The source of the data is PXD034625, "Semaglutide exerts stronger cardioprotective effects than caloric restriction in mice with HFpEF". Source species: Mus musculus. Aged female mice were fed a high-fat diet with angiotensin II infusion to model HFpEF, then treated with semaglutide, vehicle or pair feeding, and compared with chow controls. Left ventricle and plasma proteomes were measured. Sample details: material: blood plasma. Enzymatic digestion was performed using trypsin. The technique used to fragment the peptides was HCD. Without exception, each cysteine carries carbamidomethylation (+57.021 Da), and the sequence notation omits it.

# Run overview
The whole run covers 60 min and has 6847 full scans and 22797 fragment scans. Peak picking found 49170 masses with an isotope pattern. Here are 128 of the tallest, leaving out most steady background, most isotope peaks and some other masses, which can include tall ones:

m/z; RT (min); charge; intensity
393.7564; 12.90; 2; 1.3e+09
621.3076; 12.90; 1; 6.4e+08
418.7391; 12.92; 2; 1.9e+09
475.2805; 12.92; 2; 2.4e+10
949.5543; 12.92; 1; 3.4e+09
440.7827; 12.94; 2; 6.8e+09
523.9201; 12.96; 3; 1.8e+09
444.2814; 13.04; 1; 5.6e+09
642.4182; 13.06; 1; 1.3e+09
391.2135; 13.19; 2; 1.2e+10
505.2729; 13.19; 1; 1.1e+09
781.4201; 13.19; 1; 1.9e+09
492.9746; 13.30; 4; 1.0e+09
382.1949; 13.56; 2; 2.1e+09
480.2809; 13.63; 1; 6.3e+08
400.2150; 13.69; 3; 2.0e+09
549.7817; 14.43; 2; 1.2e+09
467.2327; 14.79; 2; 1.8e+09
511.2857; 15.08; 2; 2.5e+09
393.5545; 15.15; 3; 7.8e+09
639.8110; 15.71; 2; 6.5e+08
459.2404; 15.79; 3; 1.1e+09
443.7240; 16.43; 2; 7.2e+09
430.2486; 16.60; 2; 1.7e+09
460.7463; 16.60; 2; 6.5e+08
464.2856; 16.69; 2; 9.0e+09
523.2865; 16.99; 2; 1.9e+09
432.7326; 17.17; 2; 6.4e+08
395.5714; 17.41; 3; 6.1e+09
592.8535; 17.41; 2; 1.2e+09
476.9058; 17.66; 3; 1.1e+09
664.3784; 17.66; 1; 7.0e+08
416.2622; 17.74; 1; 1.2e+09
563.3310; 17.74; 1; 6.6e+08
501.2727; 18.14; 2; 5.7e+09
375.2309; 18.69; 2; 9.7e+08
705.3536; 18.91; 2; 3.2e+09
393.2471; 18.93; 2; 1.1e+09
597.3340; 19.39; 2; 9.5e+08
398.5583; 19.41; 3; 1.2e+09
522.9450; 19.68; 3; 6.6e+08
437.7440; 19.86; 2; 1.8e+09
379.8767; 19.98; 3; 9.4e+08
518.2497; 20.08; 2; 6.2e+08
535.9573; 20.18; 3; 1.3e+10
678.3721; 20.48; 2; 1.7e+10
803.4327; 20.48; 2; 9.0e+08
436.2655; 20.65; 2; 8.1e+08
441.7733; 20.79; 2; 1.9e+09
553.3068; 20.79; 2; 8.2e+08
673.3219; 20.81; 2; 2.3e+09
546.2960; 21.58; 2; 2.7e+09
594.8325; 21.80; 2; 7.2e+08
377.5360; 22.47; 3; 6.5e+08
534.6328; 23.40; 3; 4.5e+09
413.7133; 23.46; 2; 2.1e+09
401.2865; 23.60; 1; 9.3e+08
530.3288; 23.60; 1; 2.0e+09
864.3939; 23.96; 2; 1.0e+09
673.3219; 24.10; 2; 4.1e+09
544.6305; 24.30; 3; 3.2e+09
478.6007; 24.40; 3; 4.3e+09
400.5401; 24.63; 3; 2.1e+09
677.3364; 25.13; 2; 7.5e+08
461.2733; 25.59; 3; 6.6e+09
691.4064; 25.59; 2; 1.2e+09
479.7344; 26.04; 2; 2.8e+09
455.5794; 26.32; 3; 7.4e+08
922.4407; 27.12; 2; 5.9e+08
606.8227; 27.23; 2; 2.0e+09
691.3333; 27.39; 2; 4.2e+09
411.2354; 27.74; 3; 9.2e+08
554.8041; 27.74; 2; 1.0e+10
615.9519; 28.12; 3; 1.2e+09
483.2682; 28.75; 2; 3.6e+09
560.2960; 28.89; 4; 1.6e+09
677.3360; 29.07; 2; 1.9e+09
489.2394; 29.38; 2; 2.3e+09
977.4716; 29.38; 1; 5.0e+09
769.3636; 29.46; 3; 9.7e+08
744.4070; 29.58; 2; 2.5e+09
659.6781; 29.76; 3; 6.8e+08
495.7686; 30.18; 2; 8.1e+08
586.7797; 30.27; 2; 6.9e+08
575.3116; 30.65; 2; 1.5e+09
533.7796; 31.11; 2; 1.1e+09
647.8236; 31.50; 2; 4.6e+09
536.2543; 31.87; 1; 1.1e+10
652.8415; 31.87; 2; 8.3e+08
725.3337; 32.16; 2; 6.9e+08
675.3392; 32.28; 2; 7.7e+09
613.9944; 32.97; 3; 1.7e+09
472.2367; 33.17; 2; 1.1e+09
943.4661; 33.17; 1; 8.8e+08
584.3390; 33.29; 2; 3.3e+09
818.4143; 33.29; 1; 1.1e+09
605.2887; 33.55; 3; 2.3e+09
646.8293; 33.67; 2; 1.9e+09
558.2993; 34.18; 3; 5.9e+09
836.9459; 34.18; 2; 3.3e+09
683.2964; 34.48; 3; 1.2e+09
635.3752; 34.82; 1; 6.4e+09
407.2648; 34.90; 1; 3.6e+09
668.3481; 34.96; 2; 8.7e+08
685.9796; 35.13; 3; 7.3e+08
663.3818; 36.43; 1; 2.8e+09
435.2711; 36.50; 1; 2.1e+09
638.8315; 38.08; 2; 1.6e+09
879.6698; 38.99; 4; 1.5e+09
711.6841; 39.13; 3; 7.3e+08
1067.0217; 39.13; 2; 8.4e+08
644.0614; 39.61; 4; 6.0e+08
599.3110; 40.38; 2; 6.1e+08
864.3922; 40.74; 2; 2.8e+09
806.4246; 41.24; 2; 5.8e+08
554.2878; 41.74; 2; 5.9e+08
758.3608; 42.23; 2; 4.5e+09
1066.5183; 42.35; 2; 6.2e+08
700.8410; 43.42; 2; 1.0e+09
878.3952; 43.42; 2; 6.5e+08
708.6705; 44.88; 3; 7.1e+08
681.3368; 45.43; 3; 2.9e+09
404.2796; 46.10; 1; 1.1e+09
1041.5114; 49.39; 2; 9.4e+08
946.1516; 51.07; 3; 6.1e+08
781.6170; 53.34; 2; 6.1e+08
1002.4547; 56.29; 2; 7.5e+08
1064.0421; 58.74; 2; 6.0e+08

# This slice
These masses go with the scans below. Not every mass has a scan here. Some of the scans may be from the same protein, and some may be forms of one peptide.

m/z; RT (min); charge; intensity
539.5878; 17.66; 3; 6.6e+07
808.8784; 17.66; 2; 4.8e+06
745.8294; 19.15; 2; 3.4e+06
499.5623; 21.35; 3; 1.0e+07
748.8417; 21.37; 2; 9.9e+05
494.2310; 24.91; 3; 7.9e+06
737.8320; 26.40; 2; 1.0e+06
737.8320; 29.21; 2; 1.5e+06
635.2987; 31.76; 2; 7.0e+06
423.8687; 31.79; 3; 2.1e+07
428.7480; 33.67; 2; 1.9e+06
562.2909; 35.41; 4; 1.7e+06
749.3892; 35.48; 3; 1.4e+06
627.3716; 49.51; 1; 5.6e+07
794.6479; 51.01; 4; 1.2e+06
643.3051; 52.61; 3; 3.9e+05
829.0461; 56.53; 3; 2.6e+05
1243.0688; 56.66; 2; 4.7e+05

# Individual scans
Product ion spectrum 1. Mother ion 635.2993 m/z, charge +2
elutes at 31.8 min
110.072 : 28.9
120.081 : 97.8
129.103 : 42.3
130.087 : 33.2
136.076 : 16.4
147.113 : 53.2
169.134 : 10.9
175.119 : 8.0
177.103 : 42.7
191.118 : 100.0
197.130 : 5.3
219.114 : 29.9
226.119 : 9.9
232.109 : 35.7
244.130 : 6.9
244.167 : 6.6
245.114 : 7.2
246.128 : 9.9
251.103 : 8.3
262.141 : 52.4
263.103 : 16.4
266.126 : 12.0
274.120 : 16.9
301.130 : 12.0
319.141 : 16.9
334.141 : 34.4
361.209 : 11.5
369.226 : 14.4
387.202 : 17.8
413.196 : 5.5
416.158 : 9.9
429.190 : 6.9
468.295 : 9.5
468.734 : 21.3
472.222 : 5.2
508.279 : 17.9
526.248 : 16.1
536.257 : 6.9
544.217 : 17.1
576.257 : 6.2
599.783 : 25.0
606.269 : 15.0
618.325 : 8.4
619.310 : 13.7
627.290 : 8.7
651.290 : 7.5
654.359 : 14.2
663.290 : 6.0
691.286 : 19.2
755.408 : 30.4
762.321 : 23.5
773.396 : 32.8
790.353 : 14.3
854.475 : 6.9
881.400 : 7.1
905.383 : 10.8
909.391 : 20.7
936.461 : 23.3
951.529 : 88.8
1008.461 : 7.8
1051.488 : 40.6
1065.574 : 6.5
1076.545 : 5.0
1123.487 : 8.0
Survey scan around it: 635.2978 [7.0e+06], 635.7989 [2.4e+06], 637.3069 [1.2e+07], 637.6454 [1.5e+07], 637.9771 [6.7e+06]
Peaks accounted for:
a2 191.118
immonium F 120.081
y1 147.113
y2 262.141
y1-H2O 129.103
y8 1051.488
b3 334.141
y1-NH3 130.087
y6 773.396
b2 219.114
immonium H 110.072
y9 2+ 599.783
b6 762.321
y7 936.461
y7 2+ 468.734
b7 909.391
y4 508.279
y6 2+ 387.202
int(DYHQ) 544.217
immonium Y 136.076
int(FD) 263.103
y8 2+ 526.248
y5-NH3 619.310
int(YH) 301.130
int(HQ) 266.126
y3 361.209
int(DYH) 416.158
y5-H2O 618.325
b9 1123.487
b8 1008.461
y2-NH3 245.114
a7 881.400
y2-H2O 244.130
int(YHQ) 429.190
int(YHQF) 576.257
int(HQF) 413.196
Suggested sequence: AFDYHQFVDK (confidence 0.99)

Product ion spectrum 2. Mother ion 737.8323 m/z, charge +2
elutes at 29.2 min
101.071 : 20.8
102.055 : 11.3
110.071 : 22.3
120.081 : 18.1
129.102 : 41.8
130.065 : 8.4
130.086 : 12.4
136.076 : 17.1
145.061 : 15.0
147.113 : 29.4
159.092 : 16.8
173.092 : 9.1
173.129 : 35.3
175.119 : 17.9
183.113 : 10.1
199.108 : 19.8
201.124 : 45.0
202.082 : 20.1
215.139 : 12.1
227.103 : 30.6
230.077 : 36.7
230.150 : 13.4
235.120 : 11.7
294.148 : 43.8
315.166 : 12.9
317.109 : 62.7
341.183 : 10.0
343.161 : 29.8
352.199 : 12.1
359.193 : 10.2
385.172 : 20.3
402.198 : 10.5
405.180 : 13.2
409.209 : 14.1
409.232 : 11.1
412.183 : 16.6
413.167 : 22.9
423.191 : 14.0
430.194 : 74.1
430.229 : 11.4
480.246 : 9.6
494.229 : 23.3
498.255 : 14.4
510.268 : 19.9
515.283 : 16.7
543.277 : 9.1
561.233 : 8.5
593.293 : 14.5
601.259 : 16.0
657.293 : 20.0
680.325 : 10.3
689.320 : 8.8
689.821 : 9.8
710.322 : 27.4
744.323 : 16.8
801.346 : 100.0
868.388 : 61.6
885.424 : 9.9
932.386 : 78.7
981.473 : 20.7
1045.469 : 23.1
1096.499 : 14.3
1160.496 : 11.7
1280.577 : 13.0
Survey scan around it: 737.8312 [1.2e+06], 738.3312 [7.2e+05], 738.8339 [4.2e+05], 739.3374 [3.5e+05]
Peaks accounted for:
y7 801.346
y8 932.386
b4 430.194
int(SND) 317.109
y8-CH4SO 868.388
b2 201.124
y2 294.148
y1-H2O 129.102
int(ND) 230.077
a2 173.129
int(NDL) 343.161
y1 147.113
y4 494.229
y9 1045.469
b4-NH3 413.167
y9-CH4SO 981.473
int(SN) 202.082
y5 657.293
immonium Y 136.076
y6 744.323
a5 515.283
b4-H2O 412.183
int(GS) 145.061
y5-CH4SO 593.293
y10-CH4SO 1096.499
y3 423.191
y2-CH4SO 230.150
y3-H2O 405.180
b3 315.166
y1-NH3 130.086
y10 1160.496
y4-CH4SO 430.229
immonium E 102.055
a4 402.198
y6-CH4SO 680.325
y3-CH4SO 359.193
b2-H2O 183.113
b5 543.277
Suggested sequence: LSNDLMGSYAEM(ox)K (confidence 0.99)

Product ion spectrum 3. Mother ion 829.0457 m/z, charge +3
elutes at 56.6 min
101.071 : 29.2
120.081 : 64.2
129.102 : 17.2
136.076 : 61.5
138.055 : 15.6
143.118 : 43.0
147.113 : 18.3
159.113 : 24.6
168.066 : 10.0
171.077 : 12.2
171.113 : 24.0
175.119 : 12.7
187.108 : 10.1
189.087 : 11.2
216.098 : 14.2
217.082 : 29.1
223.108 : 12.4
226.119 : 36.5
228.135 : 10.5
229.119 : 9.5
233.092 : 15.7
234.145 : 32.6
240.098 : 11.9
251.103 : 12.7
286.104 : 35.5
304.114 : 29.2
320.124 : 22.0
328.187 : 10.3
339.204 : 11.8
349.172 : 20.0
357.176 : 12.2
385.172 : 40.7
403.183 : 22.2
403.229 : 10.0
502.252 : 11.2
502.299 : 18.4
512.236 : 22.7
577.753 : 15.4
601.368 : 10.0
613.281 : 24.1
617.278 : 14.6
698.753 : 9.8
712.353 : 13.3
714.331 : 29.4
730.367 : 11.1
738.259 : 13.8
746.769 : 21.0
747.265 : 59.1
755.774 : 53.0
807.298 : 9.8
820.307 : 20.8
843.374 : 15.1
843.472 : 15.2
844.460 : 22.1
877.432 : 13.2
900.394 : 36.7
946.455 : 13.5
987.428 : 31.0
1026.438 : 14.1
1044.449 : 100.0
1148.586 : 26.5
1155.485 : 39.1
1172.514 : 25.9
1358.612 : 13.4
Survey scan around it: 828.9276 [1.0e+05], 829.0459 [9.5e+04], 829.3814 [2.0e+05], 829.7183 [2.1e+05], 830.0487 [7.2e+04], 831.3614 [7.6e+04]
Peaks accounted for:
y10 1044.449
immonium F 120.081
immonium Y 136.076
b4-H2O 385.172
y11-NH3 1155.485
y8 900.394
b3-H2O 286.104
y2 234.145
y9 987.428
y6 714.331
b3 304.114
immonium Q 101.071
b2 217.082
y11 1172.514
int(SV-CO) 159.113
y5 613.281
y4 512.236
b4 403.183
y3 349.172
y1 147.113
y1-H2O 129.102
int(SY-H2O) 233.092
y11-H2O 2+ 577.753
y7 843.374
b6 617.278
y10-H2O 1026.438
b9-H2O 946.455
y13 1358.612
b7-H2O 712.353
b8 877.432
int(SY) 251.103
int(SY-CO) 223.108
b5 502.252
a2 189.087
b7 730.367
int(VQ) 228.135
int(VDL) 328.187
int(SV) 187.108
int(DL) 229.119
Suggested sequence: TDSVVDLFSYSVQGSGETTYDSK (confidence 0.99)

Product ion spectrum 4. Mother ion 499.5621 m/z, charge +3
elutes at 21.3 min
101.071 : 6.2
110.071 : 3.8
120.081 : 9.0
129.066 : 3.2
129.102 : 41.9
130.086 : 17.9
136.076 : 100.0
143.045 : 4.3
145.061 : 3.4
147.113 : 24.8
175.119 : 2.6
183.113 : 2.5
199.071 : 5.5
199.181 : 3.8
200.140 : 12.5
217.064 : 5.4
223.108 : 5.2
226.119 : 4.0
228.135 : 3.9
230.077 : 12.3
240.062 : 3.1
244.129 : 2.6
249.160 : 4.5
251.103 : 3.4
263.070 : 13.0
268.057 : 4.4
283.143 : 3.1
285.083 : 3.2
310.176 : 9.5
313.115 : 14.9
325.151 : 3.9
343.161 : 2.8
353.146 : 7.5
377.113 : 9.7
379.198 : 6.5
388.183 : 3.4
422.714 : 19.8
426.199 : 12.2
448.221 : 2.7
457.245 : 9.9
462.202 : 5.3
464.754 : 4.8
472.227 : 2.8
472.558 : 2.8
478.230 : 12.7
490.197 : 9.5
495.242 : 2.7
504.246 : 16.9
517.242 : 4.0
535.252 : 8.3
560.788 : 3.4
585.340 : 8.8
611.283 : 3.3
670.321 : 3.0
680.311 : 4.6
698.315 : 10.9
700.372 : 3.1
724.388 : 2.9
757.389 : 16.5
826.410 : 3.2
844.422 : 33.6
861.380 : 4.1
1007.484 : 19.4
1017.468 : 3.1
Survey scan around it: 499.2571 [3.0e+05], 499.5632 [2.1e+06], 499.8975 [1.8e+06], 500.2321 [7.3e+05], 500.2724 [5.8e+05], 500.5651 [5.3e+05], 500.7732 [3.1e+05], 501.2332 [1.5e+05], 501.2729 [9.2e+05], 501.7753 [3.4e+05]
Peaks accounted for:
immonium Y 136.076
y1-H2O 129.102
y7 844.422
y1 147.113
y7 2+ 422.714
y8 1007.484
y1-NH3 130.086
y8 2+ 504.246
y6 757.389
b3-CH4SO 313.115
b2 263.070
parent-CH4SO 3+ 478.230
int(NI-CO) 200.140
int(DN) 230.077
b4-CH4SO 426.199
y3 457.245
b3 377.113
y2 310.176
b4 490.197
immonium F 120.081
y4 585.340
y6 2+ 379.198
b2-CH4SO 199.071
a4 462.202
int(YS-CO) 223.108
int(NI) 228.135
int(YS) 251.103
int(SGDK) 388.183
y9 2+ 560.788
int(SG) 145.061
y7-H2O 826.410
y5 700.372
int(DNI) 343.161
y8-H2O 2+ 495.242
int(GDKF) 448.221
int(DK) 244.129
Suggested sequence: M(ox)DNIYSGDKFYK (confidence 0.99)

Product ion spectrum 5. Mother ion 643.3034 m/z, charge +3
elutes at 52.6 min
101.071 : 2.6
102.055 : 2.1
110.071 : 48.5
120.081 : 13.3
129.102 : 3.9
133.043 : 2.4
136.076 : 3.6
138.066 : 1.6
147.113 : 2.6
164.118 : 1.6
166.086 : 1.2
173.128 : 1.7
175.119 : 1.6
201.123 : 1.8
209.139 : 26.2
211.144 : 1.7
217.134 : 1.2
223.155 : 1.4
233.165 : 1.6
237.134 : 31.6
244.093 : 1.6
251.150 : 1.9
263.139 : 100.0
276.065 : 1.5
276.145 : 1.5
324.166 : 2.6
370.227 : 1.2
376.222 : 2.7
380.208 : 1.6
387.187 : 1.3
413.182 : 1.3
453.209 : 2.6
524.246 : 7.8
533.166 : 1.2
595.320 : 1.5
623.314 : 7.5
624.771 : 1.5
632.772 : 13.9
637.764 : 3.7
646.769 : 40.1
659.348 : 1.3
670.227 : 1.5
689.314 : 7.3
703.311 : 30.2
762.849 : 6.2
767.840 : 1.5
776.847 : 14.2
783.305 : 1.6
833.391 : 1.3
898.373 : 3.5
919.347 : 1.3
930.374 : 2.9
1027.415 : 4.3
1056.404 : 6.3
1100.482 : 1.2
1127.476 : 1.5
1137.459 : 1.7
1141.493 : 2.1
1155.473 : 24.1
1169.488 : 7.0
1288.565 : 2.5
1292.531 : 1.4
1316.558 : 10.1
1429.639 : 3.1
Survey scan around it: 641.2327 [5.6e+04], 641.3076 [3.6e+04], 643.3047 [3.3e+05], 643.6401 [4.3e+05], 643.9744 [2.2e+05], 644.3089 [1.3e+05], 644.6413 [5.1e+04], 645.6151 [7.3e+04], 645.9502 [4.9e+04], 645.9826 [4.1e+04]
Peaks accounted for:
y2 263.139
immonium H 110.071
b11 2+ 646.769
b2 237.134
b12 2+ 703.311
a2 209.139
b10 1155.473
b13 2+ 776.847
immonium F 120.081
b5 524.246
b6 623.314
b9 1027.415
b11-H2O 2+ 637.764
b8 898.373
y3 376.222
immonium Q 101.071
b4 453.209
b3 324.166
y10-NH3 1288.565
immonium C(cam) 133.043
immonium E 102.055
int(HL) 251.150
b10-H2O 1137.459
int(LP) 211.144
b13-H2O 2+ 767.840
int(CD) 276.065
a6 595.320
a10 1127.476
b11 1292.531
int(HL-CO) 223.155
b14 2+ 833.391
int(VSEA) 387.187
int(CDEQ) 533.166
y1 166.086
Suggested sequence: HVSEAVCDEQHLFLPF (confidence 0.99)

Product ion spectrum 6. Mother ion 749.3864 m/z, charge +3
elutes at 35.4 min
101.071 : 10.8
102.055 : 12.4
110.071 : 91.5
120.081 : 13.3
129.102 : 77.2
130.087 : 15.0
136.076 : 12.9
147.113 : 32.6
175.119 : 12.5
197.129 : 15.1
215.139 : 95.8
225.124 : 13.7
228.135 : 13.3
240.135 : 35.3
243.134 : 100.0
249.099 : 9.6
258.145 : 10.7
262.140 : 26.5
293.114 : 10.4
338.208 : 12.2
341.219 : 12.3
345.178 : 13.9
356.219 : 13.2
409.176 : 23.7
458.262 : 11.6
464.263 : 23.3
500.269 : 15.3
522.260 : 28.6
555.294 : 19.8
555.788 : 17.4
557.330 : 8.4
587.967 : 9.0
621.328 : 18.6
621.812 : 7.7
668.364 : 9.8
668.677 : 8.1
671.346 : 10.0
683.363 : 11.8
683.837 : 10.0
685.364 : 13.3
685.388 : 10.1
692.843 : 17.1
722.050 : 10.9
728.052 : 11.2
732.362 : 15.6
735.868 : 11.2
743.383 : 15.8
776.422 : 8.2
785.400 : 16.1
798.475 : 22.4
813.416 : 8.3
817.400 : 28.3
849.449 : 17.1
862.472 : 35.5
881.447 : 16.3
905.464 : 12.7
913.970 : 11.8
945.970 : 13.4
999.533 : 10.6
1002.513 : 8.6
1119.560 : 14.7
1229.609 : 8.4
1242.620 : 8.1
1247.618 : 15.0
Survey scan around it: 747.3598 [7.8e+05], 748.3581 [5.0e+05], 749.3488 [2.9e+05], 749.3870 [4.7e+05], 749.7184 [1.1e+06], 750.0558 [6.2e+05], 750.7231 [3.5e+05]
Peaks accounted for:
b2 243.134
a2 215.139
immonium H 110.071
y1-H2O 129.102
y7 862.472
int(EK-H2O) 240.135
y1 147.113
y4 522.260
y13 2+ 817.400
y2 262.140
y3 409.176
y7-CH4SO 798.475
y9-H2O 2+ 555.294
y5 621.328
y9-NH3 2+ 555.788
b11 2+ 692.843
y14-CH4SO 2+ 849.449
y14 2+ 881.447
y13-CH4SO 2+ 785.400
parent-H2O 3+ 743.383
y6-NH3 732.362
y8 2+ 500.269
b10 1247.618
y1-NH3 130.087
b9 1119.560
y3-CH4SO 345.178
b2-H2O 225.124
y15 2+ 945.970
int(QV) 228.135
b3 356.219
immonium Y 136.076
b7 905.464
a1 102.055
int(IQV) 341.219
b3-H2O 338.208
y15-CH4SO 2+ 913.970
y4-CH4SO 458.262
parent-CH4SO 3+ 728.052
y12 2+ 735.868
immonium Q 101.071
int(EK) 258.145
y8 999.533
int(YE) 293.114
y6-CH4SO 685.388
y11 2+ 671.346
b11-H2O 2+ 683.837
y16 2+ 1002.513
y5-CH4SO 557.330
b10-H2O 1229.609
b13 2+ 813.416
b6 776.422
y16 3+ 668.677
y10 1242.620
y10 2+ 621.812
Suggested sequence: ELIEKYEVDQHIQVLM(ox)DK (confidence 0.99)

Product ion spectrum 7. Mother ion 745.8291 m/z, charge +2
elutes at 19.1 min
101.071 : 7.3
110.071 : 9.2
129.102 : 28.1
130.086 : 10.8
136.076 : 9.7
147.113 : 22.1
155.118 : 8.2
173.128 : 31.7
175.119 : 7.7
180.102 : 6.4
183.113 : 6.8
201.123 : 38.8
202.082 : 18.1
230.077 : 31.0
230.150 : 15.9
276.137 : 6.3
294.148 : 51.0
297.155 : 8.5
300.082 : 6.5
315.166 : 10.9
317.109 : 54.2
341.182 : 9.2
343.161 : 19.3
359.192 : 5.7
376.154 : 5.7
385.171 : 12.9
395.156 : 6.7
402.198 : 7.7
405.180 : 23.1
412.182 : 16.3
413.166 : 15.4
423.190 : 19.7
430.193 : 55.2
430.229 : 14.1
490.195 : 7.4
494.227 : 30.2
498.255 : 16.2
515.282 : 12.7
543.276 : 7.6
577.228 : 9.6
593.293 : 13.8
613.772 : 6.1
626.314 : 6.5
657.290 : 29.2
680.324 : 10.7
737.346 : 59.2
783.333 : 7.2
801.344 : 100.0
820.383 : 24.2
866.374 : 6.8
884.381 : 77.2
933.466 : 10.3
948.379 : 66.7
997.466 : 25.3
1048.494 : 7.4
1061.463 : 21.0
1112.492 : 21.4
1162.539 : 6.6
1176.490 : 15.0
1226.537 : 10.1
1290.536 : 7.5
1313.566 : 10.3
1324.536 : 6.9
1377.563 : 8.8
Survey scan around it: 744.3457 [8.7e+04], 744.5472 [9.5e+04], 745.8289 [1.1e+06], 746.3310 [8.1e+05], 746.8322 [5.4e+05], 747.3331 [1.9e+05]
Compared with scan 2, the neutral mass is about 15.99 Da heavier. Recurring here: scan 2's b4, b5, y1, y2, y3, y4, y5 and y7. Moved by the same mass: scan 2's y8 to 948.379, y9 to 1061.463, y10 to 1176.490.
Peaks accounted for:
y7 801.344
y8-CH4SO 884.381
y8 948.379
y7-CH4SO 737.346
b4 430.193
int(SND) 317.109
y2 294.148
b2 201.123
a2 173.128
int(ND) 230.077
y4 494.227
y5 657.290
y1-H2O 129.102
y9-CH4SO 997.466
y3-H2O 405.180
y1 147.113
y10-CH4SO 1112.492
y9 1061.463
y3 423.190
int(NDL) 343.161
int(SN) 202.082
b4-H2O 412.182
y2-CH4SO 230.150
b4-NH3 413.166
y10 1176.490
y4-CH4SO 430.229
y5-CH4SO 593.293
a5 515.282
b3 315.166
y1-NH3 130.086
y6-CH4SO 680.324
y12-CH4SO 1313.566
y11-CH4SO 1226.537
immonium Y 136.076
y12 1377.563
b3-H2O 297.155
a4 402.198
b5 543.276
y11 1290.536
int(NDLM(ox)) 490.195
y7-H2O 783.333
b2-H2O 183.113
b6-CH4SO 626.314
y2-H2O 276.137
int(DLM(ox)) 376.154
y3-CH4SO 359.192
Suggested sequence: LSNDLM(ox)GSYAEM(ox)K (confidence 0.99)

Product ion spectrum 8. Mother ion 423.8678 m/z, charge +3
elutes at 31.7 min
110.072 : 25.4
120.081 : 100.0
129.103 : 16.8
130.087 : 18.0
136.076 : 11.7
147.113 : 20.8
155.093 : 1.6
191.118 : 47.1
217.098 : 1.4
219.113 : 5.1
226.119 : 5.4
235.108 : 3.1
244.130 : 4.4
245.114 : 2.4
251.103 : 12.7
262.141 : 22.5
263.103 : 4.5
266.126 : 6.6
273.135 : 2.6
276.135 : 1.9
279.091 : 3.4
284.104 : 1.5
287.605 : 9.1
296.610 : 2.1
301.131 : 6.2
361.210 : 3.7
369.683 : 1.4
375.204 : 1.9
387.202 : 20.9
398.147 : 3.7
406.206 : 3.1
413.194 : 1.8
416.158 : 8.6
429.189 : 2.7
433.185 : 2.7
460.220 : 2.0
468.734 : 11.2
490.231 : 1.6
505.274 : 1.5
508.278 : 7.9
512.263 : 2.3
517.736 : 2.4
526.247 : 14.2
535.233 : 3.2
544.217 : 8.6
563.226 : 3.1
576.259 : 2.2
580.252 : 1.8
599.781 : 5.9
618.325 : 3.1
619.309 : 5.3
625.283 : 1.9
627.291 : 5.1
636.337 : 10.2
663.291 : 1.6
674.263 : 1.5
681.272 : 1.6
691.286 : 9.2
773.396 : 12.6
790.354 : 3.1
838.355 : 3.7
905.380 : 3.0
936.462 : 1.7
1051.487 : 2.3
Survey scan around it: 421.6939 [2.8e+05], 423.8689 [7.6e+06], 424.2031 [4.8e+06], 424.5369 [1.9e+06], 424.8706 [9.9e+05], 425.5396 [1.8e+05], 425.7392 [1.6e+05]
The same neutral mass as scan 1, in a different charge state and at about the same time. Recurring here: that scan's y4, y6, y6 2+, y7, y7 2+, y8, y8 2+ and y9 2+.
Peaks accounted for:
immonium F 120.081
a2 191.118
immonium H 110.072
y2 262.141
y6 2+ 387.202
y1 147.113
y1-NH3 130.087
y1-H2O 129.103
y8 2+ 526.247
y6 773.396
immonium Y 136.076
y7 2+ 468.734
y5 636.337
int(DYHQ) 544.217
int(DYH) 416.158
y4 508.278
int(HQ) 266.126
int(YH) 301.131
y9 2+ 599.781
y5-NH3 619.309
b2 219.113
int(FD) 263.103
y2-H2O 244.130
y3 361.210
int(FDYH) 563.226
int(FD-CO) 235.108
y5-H2O 618.325
int(YHQ) 429.189
int(YH-CO) 273.135
y2-NH3 245.114
y8-NH3 2+ 517.736
int(HQFV) 512.263
y8 1051.487
int(YHQF) 576.259
y7-NH3 2+ 460.220
int(QFV) 375.204
int(QF) 276.135
int(HQF) 413.194
y7 936.462
int(QFVD) 490.231
Suggested sequence: AFDYHQFVDK (confidence 0.99)

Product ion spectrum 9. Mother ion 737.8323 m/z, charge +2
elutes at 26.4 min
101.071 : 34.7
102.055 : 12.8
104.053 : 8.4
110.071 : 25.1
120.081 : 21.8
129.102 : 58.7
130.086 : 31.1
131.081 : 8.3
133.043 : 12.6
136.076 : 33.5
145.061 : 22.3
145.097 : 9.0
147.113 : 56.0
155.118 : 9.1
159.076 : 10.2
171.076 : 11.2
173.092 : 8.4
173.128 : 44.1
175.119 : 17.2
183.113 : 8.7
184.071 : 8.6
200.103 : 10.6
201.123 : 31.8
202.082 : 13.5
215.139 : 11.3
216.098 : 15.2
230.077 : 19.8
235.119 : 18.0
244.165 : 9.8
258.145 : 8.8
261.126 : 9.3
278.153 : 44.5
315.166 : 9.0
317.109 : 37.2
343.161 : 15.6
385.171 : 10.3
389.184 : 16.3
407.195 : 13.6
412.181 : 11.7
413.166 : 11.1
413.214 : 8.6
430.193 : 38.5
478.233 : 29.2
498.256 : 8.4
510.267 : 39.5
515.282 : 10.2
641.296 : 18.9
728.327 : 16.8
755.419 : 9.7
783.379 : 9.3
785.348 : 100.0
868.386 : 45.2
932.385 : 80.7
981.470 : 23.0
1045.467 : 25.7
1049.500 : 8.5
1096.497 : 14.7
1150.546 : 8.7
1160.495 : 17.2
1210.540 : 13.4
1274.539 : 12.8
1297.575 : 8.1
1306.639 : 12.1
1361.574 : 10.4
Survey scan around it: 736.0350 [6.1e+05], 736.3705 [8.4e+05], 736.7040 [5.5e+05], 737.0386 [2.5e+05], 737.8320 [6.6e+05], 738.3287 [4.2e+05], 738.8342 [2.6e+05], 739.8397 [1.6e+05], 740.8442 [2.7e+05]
The same precursor as scan 2, but 3 min earlier. A modification may sit on another residue here, which would move the fragments between the two sites. Shared peaks include that scan's b2, b3, b4, y1, y8, y9 and y10.
Peaks accounted for:
y7 785.348
y8 932.385
y1-H2O 129.102
y1 147.113
y8-CH4SO 868.386
y2 278.153
a2 173.128
b4 430.193
int(SND) 317.109
immonium Y 136.076
b2 201.123
y1-NH3 130.086
y4 478.233
y9 1045.467
y9-CH4SO 981.470
int(GS) 145.061
int(ND) 230.077
y5 641.296
y10 1160.495
y6 728.327
y3-H2O 389.184
int(NDL) 343.161
y10-CH4SO 1096.497
y3 407.195
int(SN) 202.082
y11-CH4SO 1210.540
y11 1274.539
immonium E 102.055
b4-H2O 412.181
b4-NH3 413.166
y12 1361.574
y2-NH3 261.126
b3 315.166
b2-H2O 183.113
int(SN-H2O) 184.071
immonium M 104.053
y12-CH4SO 1297.575
Suggested sequence: LSNDLM(ox)GSYAEMK (confidence 0.99)

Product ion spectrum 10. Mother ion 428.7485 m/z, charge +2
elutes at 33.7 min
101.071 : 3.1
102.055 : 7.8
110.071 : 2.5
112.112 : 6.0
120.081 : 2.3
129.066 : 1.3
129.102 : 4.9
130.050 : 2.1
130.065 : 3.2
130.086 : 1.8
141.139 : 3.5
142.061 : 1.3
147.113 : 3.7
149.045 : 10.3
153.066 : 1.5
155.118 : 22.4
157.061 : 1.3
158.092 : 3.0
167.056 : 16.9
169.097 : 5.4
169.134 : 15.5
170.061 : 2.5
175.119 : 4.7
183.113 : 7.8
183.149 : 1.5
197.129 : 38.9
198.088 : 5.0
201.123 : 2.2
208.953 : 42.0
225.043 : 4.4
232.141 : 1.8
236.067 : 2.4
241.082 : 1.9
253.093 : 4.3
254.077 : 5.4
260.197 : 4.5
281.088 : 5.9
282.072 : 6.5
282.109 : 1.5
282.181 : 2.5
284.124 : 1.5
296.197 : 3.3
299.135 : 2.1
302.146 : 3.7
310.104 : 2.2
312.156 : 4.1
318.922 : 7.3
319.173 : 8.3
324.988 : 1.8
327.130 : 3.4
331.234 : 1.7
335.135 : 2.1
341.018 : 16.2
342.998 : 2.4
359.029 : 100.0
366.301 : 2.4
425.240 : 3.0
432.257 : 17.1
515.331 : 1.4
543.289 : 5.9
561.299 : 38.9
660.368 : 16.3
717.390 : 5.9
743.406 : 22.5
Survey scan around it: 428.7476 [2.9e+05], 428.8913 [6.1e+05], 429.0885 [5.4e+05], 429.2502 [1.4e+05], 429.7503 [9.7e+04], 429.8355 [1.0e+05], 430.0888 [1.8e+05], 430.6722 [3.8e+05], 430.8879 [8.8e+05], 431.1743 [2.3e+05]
Peaks accounted for:
b2 197.129
y5 561.299
y4 432.257
y6 660.368
a2 169.134
y3 319.173
immonium E 102.055
a1 112.112
y7 717.390
y5-H2O 543.289
y1 175.119
y3-NH3 302.146
b3 296.197
b4 425.240
y1-NH3 158.092
y2 232.141
Suggested sequence: (+26)-IGVELSGR (confidence 0.85); else something unlisted (confidence 0.15)

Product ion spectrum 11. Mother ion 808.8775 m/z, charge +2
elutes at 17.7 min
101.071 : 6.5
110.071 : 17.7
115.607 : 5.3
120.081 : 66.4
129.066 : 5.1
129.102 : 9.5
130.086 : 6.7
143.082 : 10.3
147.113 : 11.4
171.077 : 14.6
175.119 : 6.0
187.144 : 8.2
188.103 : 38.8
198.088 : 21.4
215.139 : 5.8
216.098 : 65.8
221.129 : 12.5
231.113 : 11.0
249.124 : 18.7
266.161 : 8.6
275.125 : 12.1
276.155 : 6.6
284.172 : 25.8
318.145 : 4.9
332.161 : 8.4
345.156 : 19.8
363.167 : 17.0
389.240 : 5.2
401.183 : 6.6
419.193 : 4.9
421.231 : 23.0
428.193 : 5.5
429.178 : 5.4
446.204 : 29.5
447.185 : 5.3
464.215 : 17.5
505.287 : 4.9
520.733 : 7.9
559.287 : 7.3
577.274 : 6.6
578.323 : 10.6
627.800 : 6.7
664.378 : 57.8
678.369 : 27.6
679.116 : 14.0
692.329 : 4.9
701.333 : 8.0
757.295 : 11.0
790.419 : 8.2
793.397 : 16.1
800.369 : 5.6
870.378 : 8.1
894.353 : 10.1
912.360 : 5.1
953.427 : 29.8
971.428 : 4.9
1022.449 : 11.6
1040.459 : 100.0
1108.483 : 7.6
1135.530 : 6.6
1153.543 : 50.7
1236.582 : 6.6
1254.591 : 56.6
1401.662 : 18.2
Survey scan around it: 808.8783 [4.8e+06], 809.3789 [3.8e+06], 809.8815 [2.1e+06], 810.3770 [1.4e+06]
Peaks accounted for:
y9 1040.459
immonium F 120.081
b2 216.098
y11 1254.591
y10 1153.543
a2 188.103
y8 953.427
b4-H2O 446.204
y6 678.369
y2 284.172
y3 421.231
b2-H2O 198.088
b3-H2O 345.156
int(TF) 249.124
y12 1401.662
immonium H 110.071
b4 464.215
b3 363.167
y7 793.397
int(TF-CO) 221.129
int(HH) 275.125
y9-H2O 1022.449
y1 147.113
int(TF-H2O) 231.113
y1-H2O 129.102
y2-H2O 266.161
int(TL-CO) 187.144
y12 2+ 701.333
y9 2+ 520.733
b5-H2O 559.287
y11 2+ 627.800
y1-NH3 130.086
y10 2+ 577.274
y11-H2O 1236.582
y10-H2O 1135.530
int(TL) 215.139
parent-NH3 2+ 800.369
b4-NH3 447.185
y12-H2O 2+ 692.329
Suggested sequence: NTFTLSCDGSLHHK (confidence 0.99)

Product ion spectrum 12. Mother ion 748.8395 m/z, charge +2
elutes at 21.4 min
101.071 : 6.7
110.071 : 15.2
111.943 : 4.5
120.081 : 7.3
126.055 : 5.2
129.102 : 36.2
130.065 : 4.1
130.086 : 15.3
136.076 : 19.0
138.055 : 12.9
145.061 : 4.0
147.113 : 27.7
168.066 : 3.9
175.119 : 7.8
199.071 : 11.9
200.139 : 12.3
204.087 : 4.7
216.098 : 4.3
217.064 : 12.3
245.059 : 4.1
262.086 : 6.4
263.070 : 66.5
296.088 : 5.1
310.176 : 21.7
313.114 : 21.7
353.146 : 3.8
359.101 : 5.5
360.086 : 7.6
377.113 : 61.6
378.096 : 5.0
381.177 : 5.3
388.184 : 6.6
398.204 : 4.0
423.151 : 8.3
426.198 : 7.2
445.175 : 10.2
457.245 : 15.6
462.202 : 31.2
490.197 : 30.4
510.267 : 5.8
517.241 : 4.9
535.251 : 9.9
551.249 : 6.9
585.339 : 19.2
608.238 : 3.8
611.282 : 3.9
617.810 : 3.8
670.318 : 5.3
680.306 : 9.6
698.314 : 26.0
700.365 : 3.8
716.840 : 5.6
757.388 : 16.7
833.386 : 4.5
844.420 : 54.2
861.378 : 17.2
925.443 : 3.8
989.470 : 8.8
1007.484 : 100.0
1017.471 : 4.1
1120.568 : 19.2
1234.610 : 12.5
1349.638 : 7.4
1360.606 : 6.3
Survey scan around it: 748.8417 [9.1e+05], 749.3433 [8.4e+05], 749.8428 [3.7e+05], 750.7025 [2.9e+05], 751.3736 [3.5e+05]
The same neutral mass as scan 4, at another charge and at about the same time. The peaks in common include that scan's y1, y2, y3, y4, y5, y6, y7 and y8.
Peaks accounted for:
y8 1007.484
b2 263.070
b3 377.113
y7 844.420
y1-H2O 129.102
a4 462.202
b4 490.197
y1 147.113
y2 310.176
b3-CH4SO 313.114
y9 1120.568
y4 585.339
immonium Y 136.076
y6 757.388
y3 457.245
y1-NH3 130.086
y10 1234.610
b2-CH4SO 199.071
y8-H2O 989.470
int(YSGD) 423.151
b3-NH3 360.086
y11 1349.638
immonium F 120.081
b4-CH4SO 426.198
int(SGDK) 388.184
parent-CH4SO 2+ 716.840
b3-H2O 359.101
b2-H2O 245.059
int(SG) 145.061
y5 700.365
y10 2+ 617.810
Suggested sequence: M(ox)DNIYSGDKFYK (confidence 0.99)

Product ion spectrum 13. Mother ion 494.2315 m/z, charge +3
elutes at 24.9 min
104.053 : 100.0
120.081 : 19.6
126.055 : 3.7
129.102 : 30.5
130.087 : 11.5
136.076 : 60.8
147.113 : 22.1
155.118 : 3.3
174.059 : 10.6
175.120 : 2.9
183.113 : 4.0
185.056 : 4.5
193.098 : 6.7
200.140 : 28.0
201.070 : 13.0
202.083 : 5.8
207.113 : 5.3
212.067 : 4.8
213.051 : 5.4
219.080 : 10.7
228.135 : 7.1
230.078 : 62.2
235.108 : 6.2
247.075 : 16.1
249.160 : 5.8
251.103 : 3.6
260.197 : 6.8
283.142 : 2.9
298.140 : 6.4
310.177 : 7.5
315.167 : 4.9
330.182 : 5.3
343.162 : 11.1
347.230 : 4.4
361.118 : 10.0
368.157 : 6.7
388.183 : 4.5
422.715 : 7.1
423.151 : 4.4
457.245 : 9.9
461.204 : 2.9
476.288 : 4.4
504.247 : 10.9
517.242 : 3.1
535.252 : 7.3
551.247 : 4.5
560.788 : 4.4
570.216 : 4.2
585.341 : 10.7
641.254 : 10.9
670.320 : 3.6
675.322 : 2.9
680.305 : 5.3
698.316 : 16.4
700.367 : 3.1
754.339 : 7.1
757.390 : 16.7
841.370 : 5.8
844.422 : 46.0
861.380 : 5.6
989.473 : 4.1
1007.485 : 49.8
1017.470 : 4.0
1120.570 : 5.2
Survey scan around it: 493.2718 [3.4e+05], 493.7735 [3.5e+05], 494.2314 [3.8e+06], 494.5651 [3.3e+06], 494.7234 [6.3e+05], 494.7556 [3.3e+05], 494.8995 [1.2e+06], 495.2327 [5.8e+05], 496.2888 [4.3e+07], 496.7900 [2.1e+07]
Relative to scan 12, the neutral mass is about 15.99 Da lighter. The peaks in common include that scan's y2, y3, y4, y5, y6, y7, y8 and y9. Shifted by that mass: scan 12's b2 to 247.075, b3 to 361.118.
Peaks accounted for:
immonium M 104.053
int(DN) 230.078
immonium Y 136.076
y8 1007.485
y7 844.422
y1-H2O 129.102
int(NI-CO) 200.140
y1 147.113
immonium F 120.081
y6 757.390
b2 247.075
y1-NH3 130.087
int(DNI) 343.162
y8 2+ 504.247
a2 219.080
y4 585.341
b3 361.118
y3 457.245
y2 310.177
y7 2+ 422.715
int(NI) 228.135
int(DN-CO) 202.083
y9 1120.570
int(SGDK) 388.183
y9 2+ 560.788
int(YSGD) 423.151
y8-H2O 989.473
int(YS) 251.103
y5 700.367
y11 2+ 675.322
Suggested sequence: MDNIYSGDKFYK (confidence 0.99)

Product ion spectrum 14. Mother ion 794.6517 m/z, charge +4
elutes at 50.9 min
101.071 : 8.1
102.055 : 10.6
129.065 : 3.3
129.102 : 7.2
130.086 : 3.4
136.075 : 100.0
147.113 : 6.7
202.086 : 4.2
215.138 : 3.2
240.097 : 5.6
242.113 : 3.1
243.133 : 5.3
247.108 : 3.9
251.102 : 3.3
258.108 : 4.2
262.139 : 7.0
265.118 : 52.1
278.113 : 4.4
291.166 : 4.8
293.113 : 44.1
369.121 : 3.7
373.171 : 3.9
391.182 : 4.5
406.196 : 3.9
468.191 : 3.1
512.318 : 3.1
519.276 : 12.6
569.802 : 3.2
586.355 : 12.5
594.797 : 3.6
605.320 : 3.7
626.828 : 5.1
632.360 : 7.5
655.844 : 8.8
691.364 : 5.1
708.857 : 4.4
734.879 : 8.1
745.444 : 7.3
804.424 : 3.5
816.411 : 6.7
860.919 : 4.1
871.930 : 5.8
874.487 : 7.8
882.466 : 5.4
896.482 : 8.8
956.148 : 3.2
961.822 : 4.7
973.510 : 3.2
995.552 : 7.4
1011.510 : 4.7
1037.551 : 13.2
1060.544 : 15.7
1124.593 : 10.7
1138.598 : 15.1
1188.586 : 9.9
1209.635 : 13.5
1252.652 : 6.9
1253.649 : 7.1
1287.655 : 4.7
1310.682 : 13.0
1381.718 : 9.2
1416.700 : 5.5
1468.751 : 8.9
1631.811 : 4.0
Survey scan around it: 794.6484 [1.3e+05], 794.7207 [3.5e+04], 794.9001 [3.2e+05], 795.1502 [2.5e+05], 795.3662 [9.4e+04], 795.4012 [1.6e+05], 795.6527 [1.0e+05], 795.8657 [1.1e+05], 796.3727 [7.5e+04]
Peaks accounted for:
immonium Y 136.075
a2 265.118
b2 293.113
y9 1138.598
y10 1209.635
y8 1037.551
y11 1310.682
y4 519.276
immonium E 102.055
b10 1188.586
y12 1381.718
y13 1468.751
y11 2+ 655.844
immonium Q 101.071
y13 2+ 734.879
y7 874.487
y5 632.360
y6 745.444
y1-H2O 129.102
y2 262.139
y1 147.113
y14 2+ 816.411
y15-NH3 2+ 871.930
int(EQ-H2O) 240.097
b12 1416.700
int(EL) 243.133
y12 2+ 691.364
b11 1287.655
y25 3+ 961.822
y3 391.182
b12 2+ 708.857
int(EQ) 258.108
y14 1631.811
b3 406.196
y3-H2O 373.171
y10 2+ 605.320
b10 2+ 594.797
b6 804.424
y1-NH3 130.086
int(YS) 251.102
y9 2+ 569.802
int(EL-CO) 215.138
int(LELR) 512.318
Suggested sequence: YELELRPTGEVEQYSATATYELLKEDK (confidence 0.99)

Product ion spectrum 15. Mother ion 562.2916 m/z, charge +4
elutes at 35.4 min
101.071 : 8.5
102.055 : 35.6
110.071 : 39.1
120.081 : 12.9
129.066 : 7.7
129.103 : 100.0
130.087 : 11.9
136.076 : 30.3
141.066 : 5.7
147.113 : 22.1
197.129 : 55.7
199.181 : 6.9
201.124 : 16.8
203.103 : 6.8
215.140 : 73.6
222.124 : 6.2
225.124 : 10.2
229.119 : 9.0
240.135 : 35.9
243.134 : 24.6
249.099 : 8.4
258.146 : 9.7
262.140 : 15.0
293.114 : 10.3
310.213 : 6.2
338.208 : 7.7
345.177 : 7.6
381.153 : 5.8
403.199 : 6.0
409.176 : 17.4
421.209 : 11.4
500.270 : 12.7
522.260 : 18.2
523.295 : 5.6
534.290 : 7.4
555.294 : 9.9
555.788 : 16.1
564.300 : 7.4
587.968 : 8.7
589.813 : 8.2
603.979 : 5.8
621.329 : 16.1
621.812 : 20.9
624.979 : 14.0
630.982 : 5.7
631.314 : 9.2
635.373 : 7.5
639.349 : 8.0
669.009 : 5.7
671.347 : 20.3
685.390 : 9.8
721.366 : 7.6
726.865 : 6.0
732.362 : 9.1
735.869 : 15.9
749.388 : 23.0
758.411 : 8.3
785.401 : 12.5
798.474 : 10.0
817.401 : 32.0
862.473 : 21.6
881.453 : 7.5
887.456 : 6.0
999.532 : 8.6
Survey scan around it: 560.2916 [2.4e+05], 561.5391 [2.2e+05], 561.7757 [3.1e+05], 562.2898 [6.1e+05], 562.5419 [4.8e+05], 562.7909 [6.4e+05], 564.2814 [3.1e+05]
Same neutral mass as scan 6, in a different charge state and at about the same time. The peaks in common include that scan's y7, y8, y8 2+, y10 2+, y11 2+, y12 2+, y13 2+ and y14 2+.
Peaks accounted for:
y1-H2O 129.103
a2 215.140
immonium H 110.071
int(EK-H2O) 240.135
a1 102.055
y13 2+ 817.401
immonium Y 136.076
b2 243.134
y6 749.388
y1 147.113
y7 862.473
y10 2+ 621.812
y11 2+ 671.347
y4 522.260
y3 409.176
int(EV-CO) 201.124
y9-NH3 2+ 555.788
y5 621.329
y12 2+ 735.869
y2 262.140
y8 2+ 500.270
y13-CH4SO 2+ 785.401
y1-NH3 130.087
int(EKY) 421.209
int(YE) 293.114
b2-H2O 225.124
y7-CH4SO 798.474
y9-H2O 2+ 555.294
y6-CH4SO 685.390
int(EK) 258.146
y15 3+ M+1 631.314
y6-NH3 732.362
int(EV) 229.119
y14 3+ 587.968
y8 999.532
immonium Q 101.071
b6-H2O 758.411
y10-CH4SO 2+ 589.813
y11-CH4SO 2+ 639.349
b3-H2O 338.208
y3-CH4SO 345.177
y14 2+ 881.453
int(IEKY) 534.290
y9 2+ 564.300
int(EKY-H2O) 403.199
y12-H2O 2+ 726.865
b7-H2O 887.456
int(DQH) 381.153
y15 3+ 630.982
Suggested sequence: ELIEKYEVDQHIQVLM(ox)DK (confidence 0.99)

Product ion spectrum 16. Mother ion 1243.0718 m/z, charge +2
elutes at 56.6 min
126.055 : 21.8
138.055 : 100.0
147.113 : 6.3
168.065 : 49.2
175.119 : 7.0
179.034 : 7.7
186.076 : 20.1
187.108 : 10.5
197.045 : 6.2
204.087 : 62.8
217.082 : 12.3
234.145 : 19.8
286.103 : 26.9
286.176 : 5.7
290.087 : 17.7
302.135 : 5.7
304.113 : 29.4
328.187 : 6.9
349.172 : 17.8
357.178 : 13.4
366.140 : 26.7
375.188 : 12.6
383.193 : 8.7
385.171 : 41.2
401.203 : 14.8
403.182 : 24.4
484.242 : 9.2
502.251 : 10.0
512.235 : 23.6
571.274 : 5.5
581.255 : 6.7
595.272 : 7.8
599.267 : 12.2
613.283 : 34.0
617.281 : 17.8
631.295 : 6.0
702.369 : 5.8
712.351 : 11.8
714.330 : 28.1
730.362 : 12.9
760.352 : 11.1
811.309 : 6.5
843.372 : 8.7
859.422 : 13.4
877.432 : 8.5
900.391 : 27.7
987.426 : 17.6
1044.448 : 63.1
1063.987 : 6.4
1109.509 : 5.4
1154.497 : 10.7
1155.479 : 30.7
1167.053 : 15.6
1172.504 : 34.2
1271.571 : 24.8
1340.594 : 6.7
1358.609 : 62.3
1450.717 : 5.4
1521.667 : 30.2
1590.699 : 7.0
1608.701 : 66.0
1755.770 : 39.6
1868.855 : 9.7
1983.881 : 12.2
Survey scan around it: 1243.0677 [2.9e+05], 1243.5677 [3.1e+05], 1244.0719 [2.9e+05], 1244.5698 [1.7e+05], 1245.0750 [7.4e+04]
Same neutral mass as scan 3, at another charge and at about the same time. The peaks in common include that scan's y5, y6, y7, y8, y9, y10, y11 and y13.
Peaks accounted for:
y15 1608.701
y10 1044.448
y13 1358.609
b4-H2O 385.171
y16 1755.770
y11 1172.504
y5 613.283
y11-NH3 1155.479
y14 1521.667
b3 304.113
y6 714.330
y8 900.391
b3-H2O 286.103
y12 1271.571
b4 403.182
y4 512.235
y2 234.145
b6 617.281
y3 349.172
y9 987.426
int(DSVV) 401.203
b8-H2O 859.422
b7 730.362
a4 375.188
b2 217.082
y18 1983.881
b6-H2O 599.267
b7-H2O 712.351
y11-H2O 1154.497
int(SV) 187.108
b5 502.251
y17 1868.855
b5-H2O 484.242
y7 843.372
b8 877.432
y5-H2O 595.272
y15-H2O 1590.699
int(VDL) 328.187
y13-H2O 1340.594
y1 147.113
a7 702.369
int(SVV) 286.176
int(DSV) 302.135
b10-H2O 1109.509
Suggested sequence: TDSVVDLFSYSVQGSGETTYDSK (confidence 0.99)

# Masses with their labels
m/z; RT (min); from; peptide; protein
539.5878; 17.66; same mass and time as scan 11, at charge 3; NTFTLSCDGSLHHK; Apob
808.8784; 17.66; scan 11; NTFTLSCDGSLHHK; Apob
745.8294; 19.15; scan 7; LSNDLM(ox)GSYAEM(ox)K; Apob
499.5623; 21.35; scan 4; M(ox)DNIYSGDKFYK; Apob
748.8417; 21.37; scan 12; M(ox)DNIYSGDKFYK; Apob
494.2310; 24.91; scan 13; MDNIYSGDKFYK; Apob
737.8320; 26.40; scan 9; LSNDLM(ox)GSYAEMK; Apob
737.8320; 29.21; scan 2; LSNDLMGSYAEM(ox)K; Apob
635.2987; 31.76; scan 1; AFDYHQFVDK; Apob
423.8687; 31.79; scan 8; AFDYHQFVDK; Apob
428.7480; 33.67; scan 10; (+26)-IGVELSGR; Apob
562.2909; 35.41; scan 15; ELIEKYEVDQHIQVLM(ox)DK; Apob
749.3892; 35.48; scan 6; ELIEKYEVDQHIQVLM(ox)DK; Apob
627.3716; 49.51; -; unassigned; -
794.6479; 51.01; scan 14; YELELRPTGEVEQYSATATYELLKEDK; Apob
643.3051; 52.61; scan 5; HVSEAVCDEQHLFLPF; Apob
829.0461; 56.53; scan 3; TDSVVDLFSYSVQGSGETTYDSK; Apob
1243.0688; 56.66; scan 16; TDSVVDLFSYSVQGSGETTYDSK; Apob

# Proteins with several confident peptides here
- Scans 1, 2, 3, 4, 5, 6, 7, 8, 9, 10, 11, 12, 13, 14, 15 and 16: 9 peptides of Apolipoprotein B-100 (Apob, E9Q414). These scans cover residues 255-270, 1001-1027, 1393-1429, 1738-1750, 1770-1781, 2006-2013, 2342-2359 and 2428-2437 of its 4505 residues.